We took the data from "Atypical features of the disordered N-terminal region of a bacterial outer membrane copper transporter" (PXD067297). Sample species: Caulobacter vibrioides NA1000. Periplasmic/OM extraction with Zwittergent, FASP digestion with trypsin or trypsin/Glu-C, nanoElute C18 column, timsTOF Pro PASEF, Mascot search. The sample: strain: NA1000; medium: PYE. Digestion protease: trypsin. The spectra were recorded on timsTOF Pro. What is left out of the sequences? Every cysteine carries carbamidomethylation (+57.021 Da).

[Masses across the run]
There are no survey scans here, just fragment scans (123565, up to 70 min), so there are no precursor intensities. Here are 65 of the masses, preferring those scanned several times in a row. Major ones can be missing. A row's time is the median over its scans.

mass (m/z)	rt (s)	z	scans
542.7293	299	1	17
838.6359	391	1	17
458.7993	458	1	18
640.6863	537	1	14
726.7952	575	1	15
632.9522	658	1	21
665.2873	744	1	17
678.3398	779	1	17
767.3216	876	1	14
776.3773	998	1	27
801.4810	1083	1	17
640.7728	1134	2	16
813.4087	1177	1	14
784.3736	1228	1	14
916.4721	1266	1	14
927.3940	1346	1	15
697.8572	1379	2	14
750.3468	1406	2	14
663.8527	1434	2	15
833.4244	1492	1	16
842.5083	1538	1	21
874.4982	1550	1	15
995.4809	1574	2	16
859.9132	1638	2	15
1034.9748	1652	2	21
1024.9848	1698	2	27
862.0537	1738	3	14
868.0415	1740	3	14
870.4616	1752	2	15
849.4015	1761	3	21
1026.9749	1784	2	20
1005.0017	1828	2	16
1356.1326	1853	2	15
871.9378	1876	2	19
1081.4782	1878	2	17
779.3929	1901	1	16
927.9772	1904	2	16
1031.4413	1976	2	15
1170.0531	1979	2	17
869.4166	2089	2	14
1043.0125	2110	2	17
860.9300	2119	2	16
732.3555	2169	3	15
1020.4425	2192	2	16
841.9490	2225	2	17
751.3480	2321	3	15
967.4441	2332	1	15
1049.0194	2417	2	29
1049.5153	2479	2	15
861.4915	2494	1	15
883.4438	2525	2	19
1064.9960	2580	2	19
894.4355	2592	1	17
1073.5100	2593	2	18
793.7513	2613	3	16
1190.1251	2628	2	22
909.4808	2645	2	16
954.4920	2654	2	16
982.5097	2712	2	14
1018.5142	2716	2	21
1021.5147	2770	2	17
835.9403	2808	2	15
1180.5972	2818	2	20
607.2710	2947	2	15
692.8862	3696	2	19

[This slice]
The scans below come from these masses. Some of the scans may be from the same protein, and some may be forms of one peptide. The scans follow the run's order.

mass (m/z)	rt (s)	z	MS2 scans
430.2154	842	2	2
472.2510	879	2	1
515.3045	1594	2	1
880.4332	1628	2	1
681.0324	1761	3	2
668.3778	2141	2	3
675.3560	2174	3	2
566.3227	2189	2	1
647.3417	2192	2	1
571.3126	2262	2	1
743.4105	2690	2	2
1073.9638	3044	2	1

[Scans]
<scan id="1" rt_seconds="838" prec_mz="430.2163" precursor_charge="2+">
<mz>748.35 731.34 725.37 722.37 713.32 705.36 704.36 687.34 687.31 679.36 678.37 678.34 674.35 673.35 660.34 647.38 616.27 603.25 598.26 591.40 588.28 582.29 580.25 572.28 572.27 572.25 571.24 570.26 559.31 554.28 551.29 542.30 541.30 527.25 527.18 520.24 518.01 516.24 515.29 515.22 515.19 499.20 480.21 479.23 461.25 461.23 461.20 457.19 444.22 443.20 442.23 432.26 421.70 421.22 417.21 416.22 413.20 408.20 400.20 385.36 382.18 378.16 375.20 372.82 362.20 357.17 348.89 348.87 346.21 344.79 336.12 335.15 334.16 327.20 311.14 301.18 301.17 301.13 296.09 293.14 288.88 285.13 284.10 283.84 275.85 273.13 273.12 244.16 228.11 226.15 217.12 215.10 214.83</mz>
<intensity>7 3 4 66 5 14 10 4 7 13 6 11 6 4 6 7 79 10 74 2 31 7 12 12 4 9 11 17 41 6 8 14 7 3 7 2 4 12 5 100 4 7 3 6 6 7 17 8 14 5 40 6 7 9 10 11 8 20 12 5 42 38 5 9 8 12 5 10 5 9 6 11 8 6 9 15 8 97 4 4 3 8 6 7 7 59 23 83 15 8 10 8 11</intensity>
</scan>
Peak assignments:
b(4) 515.22
b(2) 301.13
y(2) 244.16
b(5) 616.27
b(5)-H2O 598.26
y(6) 722.37
a(2) 273.13
b(3)-H2O 382.18
y(5) 559.31
y(4)-H2O 442.23
internal YVD 378.16
a(5) 588.28
b(3) 400.20
b(6)++ 357.17
y(6)-H2O 704.36
p-H2O++ 421.22
internal VD 215.10
y(5)-H2O 541.30
p-NH3++ 421.70
y(3)-H2O 327.20
b(6) 713.32
First choice: HYVDTPK (98%)
Source protein: ThiJ/PfpI family (CCNA_02264, A0A0H3C9E3)

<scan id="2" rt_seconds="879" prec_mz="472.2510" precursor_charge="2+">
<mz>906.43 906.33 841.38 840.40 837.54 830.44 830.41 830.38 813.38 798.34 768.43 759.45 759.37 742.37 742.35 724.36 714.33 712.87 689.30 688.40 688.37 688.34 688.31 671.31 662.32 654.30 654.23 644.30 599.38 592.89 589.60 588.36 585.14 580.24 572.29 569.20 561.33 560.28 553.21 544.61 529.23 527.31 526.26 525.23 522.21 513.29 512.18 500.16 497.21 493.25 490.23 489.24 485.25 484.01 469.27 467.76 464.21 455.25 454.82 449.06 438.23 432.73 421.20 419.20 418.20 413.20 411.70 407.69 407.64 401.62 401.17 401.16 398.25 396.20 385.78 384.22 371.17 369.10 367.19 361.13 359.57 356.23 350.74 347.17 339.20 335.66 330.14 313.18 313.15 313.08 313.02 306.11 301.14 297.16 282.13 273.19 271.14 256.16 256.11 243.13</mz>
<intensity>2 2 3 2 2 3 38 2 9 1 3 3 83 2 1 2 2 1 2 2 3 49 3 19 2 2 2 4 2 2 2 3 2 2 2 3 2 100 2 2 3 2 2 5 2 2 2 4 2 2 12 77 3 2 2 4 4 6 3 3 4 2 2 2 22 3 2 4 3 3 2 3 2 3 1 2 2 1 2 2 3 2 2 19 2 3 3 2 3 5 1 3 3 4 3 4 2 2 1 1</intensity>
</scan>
Peak assignments:
y(6) 560.28
y(9) 759.37
y(5) 489.24
y(8) 688.34
y(10) 830.41
y(4) 418.20
y(8)-NH3 671.31
y(3) 347.17
y(10)-NH3 813.38
b(6) 455.25
y(8)-H2O++ 335.66
y(3)-NH3 330.14
b(5) 384.22
b(3) 256.16
internal AAGA 271.14
y(4)-NH3 401.17
b(4) 313.18
y(9)-NH3 742.35
First choice: LAAGAAAARGD (99%)
Source protein: Glycosyltransferase involved in cell wall biogenesis (CCNA_01392, A0A0H3C6E9)

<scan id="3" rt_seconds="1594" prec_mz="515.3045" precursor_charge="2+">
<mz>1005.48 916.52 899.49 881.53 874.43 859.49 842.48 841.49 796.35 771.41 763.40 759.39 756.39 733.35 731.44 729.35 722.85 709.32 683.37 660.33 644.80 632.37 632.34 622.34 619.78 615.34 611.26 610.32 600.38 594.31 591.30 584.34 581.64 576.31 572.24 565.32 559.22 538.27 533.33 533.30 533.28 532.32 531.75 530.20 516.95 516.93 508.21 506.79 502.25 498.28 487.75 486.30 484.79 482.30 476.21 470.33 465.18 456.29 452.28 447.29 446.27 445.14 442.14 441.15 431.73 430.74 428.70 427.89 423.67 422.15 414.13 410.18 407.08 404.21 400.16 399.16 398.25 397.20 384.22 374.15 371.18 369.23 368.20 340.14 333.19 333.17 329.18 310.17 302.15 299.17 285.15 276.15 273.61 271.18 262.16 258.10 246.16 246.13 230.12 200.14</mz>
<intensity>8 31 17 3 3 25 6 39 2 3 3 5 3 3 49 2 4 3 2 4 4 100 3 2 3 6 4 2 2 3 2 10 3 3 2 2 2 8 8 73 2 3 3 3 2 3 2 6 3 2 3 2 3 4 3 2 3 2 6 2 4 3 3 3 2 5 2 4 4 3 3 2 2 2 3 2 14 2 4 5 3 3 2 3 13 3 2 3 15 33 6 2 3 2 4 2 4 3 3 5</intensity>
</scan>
Peak assignments:
y(6) 632.37
y(5) 533.30
y(7) 731.44
y(8)-H2O 841.49
b(3) 299.17
y(9) 916.52
y(8) 859.49
y(9)-NH3 899.49
b(4) 398.25
y(3) 333.19
b(6) 584.34
p-NH3++ 506.79
y(8)-NH3 842.48
y(6)-NH3 615.34
y(4) 446.27
internal GQVV 384.22
a(3) 271.18
First choice: IGQVVSLGTR (99%)
Source protein: Hot dog superfamily protein (CCNA_00216, A0A0H3C5E6)

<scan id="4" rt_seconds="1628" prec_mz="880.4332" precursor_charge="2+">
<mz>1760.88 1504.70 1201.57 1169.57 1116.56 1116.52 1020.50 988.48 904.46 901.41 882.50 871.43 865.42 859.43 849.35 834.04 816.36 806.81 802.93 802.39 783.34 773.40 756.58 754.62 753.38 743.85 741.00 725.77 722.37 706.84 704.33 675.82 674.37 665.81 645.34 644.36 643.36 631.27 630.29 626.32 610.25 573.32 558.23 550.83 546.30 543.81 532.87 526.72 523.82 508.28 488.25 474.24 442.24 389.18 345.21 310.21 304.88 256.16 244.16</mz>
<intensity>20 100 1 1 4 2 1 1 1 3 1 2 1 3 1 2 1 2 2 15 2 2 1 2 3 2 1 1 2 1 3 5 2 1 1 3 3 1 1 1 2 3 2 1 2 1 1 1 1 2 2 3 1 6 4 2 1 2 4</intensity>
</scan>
Against scan 1, the neutral mass is about 900.43 Da heavier. Recurring here: that scan's y(2) and y(6). Shifted by that mass: that scan's b(2) to 1201.57 (b(12) here).
Peak assignments:
y(14) 1504.70
y(15)++ 802.39
internal PGYA 389.18
y(12)++ 675.82
y(3) 345.21
y(2) 244.16
y(13)++ 704.33
y(7) 859.43
b(3) 256.16
y(6) 722.37
y(10) 1116.52
y(14)-H2O++ 743.85
p-H2O++ 871.43
y(8) 988.48
b(12) 1201.57
b(11)-H2O 1020.50
y(11)-H2O 1169.57
First choice: GVVPGYAGAEHYVDTPK (99%)
Source protein: ThiJ/PfpI family (CCNA_02264, A0A0H3C9E3)

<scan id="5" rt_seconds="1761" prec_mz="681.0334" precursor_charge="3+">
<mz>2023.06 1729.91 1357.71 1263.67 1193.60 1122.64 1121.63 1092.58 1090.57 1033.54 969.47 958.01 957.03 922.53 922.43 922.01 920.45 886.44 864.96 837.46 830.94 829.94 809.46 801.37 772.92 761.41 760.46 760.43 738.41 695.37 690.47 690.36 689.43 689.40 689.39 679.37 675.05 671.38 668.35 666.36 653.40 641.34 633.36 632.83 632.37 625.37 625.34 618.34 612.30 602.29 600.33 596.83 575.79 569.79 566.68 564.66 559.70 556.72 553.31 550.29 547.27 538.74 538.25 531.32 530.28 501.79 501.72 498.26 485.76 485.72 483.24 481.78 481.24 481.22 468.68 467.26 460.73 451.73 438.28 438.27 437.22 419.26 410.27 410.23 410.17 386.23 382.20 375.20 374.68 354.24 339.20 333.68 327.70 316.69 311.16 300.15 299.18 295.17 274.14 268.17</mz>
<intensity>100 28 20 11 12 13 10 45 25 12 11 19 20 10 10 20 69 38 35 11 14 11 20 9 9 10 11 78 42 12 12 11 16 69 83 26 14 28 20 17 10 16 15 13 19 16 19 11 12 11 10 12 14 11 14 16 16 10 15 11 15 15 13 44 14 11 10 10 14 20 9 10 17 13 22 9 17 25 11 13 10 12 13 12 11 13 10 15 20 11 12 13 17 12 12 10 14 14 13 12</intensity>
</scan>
Peak assignments:
y(8) 760.43
y(9) 920.45
y(7) 689.40
y(5) 531.32
y(18)++ 864.96
y(7)-H2O 671.38
y(14)++ 679.37
y(9)-H2O++ 451.73
y(11) 1090.57
y(14) 1357.71
b(14)-NH3++ 668.35
y(20)++ 957.03
y(6) 632.37
y(9)++ 460.73
b(5)-H2O 481.24
b(7)-H2O 666.36
b(13)++ 641.34
b(3)-H2O 295.17
b(6)-H2O 538.25
internal TTA 274.14
b(7)-H2O++ 333.68
b(12) M+1 1122.64
internal PVAGI 438.27
b(13)-NH3++ 632.83
internal PVA 268.17
y(6)++ 316.69
y(10) 1033.54
b(13)-H2O 1263.67
b(8)-H2O++ 382.20
b(12) 1121.63
internal LAD 300.15
b(10)-H2O++ 467.26
First choice: QALADGKPVAGICAGTTALAR (99%)
Source protein: ThiJ/PfpI family (CCNA_02264, A0A0H3C9E3)

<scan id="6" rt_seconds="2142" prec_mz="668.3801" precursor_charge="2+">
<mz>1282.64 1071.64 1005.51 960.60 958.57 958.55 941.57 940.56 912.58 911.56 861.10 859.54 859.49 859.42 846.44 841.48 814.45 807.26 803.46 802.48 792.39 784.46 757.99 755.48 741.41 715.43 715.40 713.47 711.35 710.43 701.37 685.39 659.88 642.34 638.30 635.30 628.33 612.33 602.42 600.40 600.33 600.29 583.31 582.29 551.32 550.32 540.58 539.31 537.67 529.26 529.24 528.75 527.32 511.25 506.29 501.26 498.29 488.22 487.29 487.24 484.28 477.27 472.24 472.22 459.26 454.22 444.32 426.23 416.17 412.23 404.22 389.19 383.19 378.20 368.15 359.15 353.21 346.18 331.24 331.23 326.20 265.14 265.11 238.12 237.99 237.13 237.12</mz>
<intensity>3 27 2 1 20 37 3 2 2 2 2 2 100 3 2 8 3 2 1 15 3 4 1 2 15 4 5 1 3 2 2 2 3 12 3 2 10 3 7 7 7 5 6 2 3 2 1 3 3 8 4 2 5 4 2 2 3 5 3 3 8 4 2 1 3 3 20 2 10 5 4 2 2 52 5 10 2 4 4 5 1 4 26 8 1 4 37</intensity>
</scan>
Peak assignments:
y(9) 859.49
b(3) 378.20
y(10) 958.55
a(2) 237.12
y(11) 1071.64
b(2) 265.11
y(4) 444.32
y(8) 802.48
internal VGSD 359.15
y(9)-H2O 841.48
y(6) 600.40
y(3) 331.23
y(11)-H2O++ 527.32
y(7) 715.43
y(8)-H2O 784.46
b(4) 477.27
b(4)-H2O 459.26
y(10)-H2O 940.56
b(10) 1005.51
First choice: TYLVGSDGVIIAK (99%)
Source protein: Thiol:disulfide interchange protein tlpA (CCNA_03788, A0A0H3CED5)

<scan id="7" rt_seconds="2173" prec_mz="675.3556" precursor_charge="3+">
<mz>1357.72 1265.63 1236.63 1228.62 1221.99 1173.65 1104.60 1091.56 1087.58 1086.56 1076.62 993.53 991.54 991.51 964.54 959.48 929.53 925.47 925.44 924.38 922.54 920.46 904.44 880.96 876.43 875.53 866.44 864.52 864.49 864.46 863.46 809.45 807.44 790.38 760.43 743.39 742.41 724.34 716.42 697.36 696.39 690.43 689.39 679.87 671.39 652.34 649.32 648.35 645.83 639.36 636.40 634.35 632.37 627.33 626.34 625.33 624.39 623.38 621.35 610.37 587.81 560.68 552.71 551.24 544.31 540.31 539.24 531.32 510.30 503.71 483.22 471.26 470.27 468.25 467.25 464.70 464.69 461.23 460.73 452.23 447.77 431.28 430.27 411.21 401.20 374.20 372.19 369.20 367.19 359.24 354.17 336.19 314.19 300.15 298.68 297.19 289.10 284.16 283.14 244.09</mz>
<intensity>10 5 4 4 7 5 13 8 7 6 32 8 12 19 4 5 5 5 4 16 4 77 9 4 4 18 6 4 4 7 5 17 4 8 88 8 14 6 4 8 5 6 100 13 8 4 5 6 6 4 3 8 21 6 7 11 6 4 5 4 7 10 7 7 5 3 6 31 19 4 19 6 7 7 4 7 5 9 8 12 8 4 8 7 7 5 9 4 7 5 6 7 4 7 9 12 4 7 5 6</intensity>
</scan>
Compared with scan 5, the neutral mass is about 17.03 Da lighter. Recurring here: that scan's y(5), y(6), y(7), y(8), y(9), y(9)++ and y(14). Shifted by that mass: that scan's b(12) to 1104.60.
Peak assignments:
y(7) 689.39
y(8) 760.43
y(9) 920.46
y(5) 531.32
y(6) 632.37
b(11) 991.51
y(8)-H2O 742.41
b(12) 1104.60
y(9)-NH3++ 452.23
y(14) 1357.72
internal ADGK 372.19
y(9)++ 460.73
y(8)-NH3 743.39
y(7)-H2O 671.39
y(4) 430.27
y(7)-H2O++ 336.19
b(12)-NH3 1087.58
internal ADG 244.09
b(6) 539.24
y(3) 359.24
b(7)-H2O 649.32
b(9) 863.46
b(20)++ 925.47
internal CAG 289.10
b(19)-H2O++ 880.96
First choice: [Gln->pyro-Glu]-QALADGKPVAGICAGTTALAR (99%)
Source protein: ThiJ/PfpI family (CCNA_02264, A0A0H3C9E3)

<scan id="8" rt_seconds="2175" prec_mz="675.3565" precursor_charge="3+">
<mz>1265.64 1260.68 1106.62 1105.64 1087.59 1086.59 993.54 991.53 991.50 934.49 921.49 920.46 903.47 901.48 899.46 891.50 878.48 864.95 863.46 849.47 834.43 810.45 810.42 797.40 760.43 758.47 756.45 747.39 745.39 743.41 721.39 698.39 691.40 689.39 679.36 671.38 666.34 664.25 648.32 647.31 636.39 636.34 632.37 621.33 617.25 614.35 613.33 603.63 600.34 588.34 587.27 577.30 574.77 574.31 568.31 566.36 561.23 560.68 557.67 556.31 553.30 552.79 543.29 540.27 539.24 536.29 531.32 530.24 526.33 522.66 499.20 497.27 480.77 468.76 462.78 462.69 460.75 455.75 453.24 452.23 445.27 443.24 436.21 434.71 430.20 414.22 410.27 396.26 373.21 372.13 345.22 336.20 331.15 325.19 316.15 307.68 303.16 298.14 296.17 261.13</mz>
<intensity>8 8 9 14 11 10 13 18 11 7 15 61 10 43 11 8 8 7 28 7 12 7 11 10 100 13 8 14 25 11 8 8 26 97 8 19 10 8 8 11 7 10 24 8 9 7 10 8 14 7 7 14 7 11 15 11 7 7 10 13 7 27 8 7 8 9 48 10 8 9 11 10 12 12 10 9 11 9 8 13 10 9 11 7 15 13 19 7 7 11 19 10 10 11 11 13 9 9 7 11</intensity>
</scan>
Same precursor as scan 7 and at about the same time. Recurring here: that scan's b(6), b(9), b(11), y(5), y(6), y(7), y(8) and y(9).
Peak assignments:
y(8) 760.43
y(7) 689.39
y(9) 920.46
y(5) 531.32
b(9) 863.46
y(6) 632.37
y(7)-H2O 671.38
b(11) 991.53
y(19)++ 921.49
y(6)-H2O++ 307.68
internal PVAG 325.19
b(12)-NH3 1087.59
y(15)++ 743.41
y(7)-H2O++ 336.20
b(12)-H2O 1086.59
y(13) 1260.68
b(6) 539.24
y(14)++ 679.36
internal KPVA 396.26
b(3) 296.17
y(6)-H2O 614.35
y(18)++ 864.95
b(10) 934.49
First choice: [Gln->pyro-Glu]-QALADGKPVAGICAGTTALAR (99%)
Source protein: ThiJ/PfpI family (CCNA_02264, A0A0H3C9E3)

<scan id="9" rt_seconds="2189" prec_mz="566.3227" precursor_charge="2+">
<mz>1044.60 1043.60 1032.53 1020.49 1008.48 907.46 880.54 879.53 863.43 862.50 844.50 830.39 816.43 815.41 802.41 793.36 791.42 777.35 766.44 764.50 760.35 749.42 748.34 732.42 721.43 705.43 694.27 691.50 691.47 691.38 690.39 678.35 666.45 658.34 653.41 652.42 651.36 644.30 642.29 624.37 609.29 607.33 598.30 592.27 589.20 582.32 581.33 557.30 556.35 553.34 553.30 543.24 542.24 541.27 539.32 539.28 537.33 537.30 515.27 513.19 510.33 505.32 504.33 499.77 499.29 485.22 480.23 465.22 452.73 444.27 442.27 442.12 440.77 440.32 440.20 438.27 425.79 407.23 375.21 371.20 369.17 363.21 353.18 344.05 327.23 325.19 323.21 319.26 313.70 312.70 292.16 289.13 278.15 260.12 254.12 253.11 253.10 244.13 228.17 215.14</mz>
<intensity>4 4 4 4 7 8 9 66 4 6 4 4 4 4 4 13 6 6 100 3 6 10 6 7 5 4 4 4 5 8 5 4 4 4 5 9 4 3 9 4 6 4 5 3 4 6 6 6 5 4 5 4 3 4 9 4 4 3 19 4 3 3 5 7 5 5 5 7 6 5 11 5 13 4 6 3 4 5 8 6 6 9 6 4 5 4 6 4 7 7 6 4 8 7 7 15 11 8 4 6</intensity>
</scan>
Peak assignments:
b(7) 766.44
b(8) 879.53
b(4) 442.27
b(7)-NH3 749.42
b(5) 539.32
b(6) 652.42
b(7)-NH3++ 375.21
b(8)-NH3 862.50
y(6) 690.39
b(2) 228.17
internal PINI 438.27
First choice: VKVDPINIYA (98%)
Source protein: YnbE-like lipoprotein (CCNA_03666, A0A0H3CDP7)

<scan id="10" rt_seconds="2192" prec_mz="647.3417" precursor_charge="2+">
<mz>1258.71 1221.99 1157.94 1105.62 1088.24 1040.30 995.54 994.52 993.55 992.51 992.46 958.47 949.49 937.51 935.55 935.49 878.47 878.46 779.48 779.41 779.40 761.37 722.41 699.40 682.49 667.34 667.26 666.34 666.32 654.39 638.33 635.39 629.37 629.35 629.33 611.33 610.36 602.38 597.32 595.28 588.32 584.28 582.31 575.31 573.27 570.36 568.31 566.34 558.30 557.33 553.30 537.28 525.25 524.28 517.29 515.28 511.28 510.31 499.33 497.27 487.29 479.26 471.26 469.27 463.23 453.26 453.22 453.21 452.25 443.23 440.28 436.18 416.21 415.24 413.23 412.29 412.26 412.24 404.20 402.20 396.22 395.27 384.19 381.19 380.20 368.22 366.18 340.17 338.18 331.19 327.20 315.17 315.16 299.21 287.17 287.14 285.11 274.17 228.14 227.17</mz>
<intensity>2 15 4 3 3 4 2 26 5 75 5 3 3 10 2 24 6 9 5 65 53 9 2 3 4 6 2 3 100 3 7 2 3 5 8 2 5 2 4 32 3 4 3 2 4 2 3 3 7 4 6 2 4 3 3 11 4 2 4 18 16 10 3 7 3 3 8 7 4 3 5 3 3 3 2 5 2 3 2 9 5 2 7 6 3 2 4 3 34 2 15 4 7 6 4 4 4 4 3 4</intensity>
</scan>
Peak assignments:
y(6) 666.32
y(10) 992.51
y(7) 779.41
y(2) 338.18
y(5) 595.28
y(9) 935.49
b(6)-H2O 497.27
a(6) 487.29
internal IGGV 327.20
b(6) 515.28
y(3) 453.21
p-H2O++ 638.33
y(8) 878.47
y(11)++ 553.30
b(7)-H2O 610.36
internal SIGG 315.17
b(5) 416.21
y(3)-NH3 436.18
b(8) 699.40
First choice: TSIGGVLAAADYR (99%)
Source protein: ThiJ/PfpI family (CCNA_02264, A0A0H3C9E3)

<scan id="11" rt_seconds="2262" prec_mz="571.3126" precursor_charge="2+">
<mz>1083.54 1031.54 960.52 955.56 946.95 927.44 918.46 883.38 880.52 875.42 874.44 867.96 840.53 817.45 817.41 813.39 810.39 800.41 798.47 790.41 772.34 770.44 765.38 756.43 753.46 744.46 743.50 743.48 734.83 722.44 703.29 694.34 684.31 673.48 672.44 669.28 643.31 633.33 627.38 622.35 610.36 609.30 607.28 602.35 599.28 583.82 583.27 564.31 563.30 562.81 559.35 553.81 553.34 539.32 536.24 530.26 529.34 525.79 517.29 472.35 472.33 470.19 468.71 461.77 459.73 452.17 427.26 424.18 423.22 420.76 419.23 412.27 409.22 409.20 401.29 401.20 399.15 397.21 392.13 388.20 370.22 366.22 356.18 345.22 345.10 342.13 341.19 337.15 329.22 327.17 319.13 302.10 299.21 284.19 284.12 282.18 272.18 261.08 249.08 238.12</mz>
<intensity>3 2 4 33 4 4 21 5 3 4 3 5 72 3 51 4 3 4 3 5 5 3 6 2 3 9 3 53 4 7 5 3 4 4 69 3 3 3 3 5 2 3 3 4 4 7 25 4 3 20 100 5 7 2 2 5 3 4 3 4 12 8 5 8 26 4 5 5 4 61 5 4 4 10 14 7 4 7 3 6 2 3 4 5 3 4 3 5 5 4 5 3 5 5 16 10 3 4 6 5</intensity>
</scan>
Peak assignments:
y(5) 559.35
y(8) 840.53
y(6) 672.44
y(8)++ 420.76
y(7) 743.48
y(9) 955.56
b(6) 583.27
y(3) 401.29
y(4) 472.33
internal PAI 282.18
b(5) 470.19
internal PAISAL 553.34
internal DPAI 397.21
b(4) 399.15
internal EDP 342.13
b(3) 302.10
First choice: GEDPAISALIR (99%)
Source protein: ThiJ/PfpI family (CCNA_02264, A0A0H3C9E3)

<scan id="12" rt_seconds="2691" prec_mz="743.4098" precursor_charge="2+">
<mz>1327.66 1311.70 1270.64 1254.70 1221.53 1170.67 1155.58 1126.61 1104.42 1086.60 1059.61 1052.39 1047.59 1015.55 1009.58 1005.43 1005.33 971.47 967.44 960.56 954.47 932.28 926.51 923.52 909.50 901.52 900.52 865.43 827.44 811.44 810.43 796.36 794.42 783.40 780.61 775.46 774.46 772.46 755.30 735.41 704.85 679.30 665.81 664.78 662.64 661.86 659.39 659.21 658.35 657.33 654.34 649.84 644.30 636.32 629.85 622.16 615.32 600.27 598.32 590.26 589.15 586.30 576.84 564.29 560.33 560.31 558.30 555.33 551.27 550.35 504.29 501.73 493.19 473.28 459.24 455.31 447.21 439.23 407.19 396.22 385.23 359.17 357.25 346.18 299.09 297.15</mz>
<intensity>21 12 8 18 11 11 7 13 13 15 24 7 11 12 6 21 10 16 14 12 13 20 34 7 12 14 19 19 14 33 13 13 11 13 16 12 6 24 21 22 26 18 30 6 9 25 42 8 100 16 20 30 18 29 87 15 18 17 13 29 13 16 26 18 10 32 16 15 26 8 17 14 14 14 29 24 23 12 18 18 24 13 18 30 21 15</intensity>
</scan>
Peak assignments:
y(12)++ 658.35
y(11)++ 629.85
y(6) 659.39
b(9) 926.51
y(5) 560.31
y(3) 346.18
y(12)-NH3++ 649.84
y(7) 772.46
y(8) 900.52
b(6) 586.30
a(6) 558.30
b(8) 827.44
b(13) 1311.70
b(5) 439.23
y(9) 1047.59
First choice: GLGPNFQIVTLNGR (99%)
Source protein: TonB-dependent receptor (CCNA_01189, A0A0H3C7B9)

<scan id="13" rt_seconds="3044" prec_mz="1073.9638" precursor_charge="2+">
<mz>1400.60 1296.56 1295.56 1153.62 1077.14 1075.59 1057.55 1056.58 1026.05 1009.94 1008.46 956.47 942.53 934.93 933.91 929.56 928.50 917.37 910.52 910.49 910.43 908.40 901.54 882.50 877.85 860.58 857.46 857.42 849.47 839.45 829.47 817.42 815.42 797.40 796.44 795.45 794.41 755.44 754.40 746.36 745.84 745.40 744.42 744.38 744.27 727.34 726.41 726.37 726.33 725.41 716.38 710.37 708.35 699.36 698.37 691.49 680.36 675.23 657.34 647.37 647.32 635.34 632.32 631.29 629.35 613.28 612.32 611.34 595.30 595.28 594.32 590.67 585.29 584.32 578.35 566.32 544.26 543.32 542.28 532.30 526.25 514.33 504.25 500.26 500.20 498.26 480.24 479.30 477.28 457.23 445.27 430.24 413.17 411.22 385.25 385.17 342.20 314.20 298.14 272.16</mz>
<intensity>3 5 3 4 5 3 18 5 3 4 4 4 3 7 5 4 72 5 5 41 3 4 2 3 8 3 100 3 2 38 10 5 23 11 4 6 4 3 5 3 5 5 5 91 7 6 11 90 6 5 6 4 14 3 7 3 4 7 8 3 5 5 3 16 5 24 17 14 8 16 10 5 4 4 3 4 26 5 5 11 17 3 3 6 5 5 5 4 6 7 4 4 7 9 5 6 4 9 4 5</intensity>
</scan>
Peak assignments: none made
First choice: unassigned

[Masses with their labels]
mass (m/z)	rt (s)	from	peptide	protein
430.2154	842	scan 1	HYVDTPK	ThiJ/PfpI family (A0A0H3C9E3)
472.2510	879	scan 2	LAAGAAAARGD	Glycosyltransferase involved in cell wall biogenesis (A0A0H3C6E9)
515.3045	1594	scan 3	IGQVVSLGTR	Hot dog superfamily protein (A0A0H3C5E6)
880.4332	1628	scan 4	GVVPGYAGAEHYVDTPK	ThiJ/PfpI family (A0A0H3C9E3)
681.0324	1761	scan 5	QALADGKPVAGICAGTTALAR	ThiJ/PfpI family (A0A0H3C9E3)
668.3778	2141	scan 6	TYLVGSDGVIIAK	Thiol:disulfide interchange protein tlpA (A0A0H3CED5)
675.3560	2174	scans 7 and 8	[Gln->pyro-Glu]-QALADGKPVAGICAGTTALAR	ThiJ/PfpI family (A0A0H3C9E3)
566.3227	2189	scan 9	VKVDPINIYA	YnbE-like lipoprotein (A0A0H3CDP7)
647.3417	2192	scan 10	TSIGGVLAAADYR	ThiJ/PfpI family (A0A0H3C9E3)
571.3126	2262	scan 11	GEDPAISALIR	ThiJ/PfpI family (A0A0H3C9E3)
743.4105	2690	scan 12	GLGPNFQIVTLNGR	TonB-dependent receptor (A0A0H3C7B9)
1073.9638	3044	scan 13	unassigned	-

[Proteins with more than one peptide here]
- Scans 1, 4, 5, 7, 8, 10 and 11: 5 peptides of ThiJ/PfpI family (CCNA_02264, A0A0H3C9E3). These scans cover residues 43-55, 78-109 and 128-144 of its 191 residues.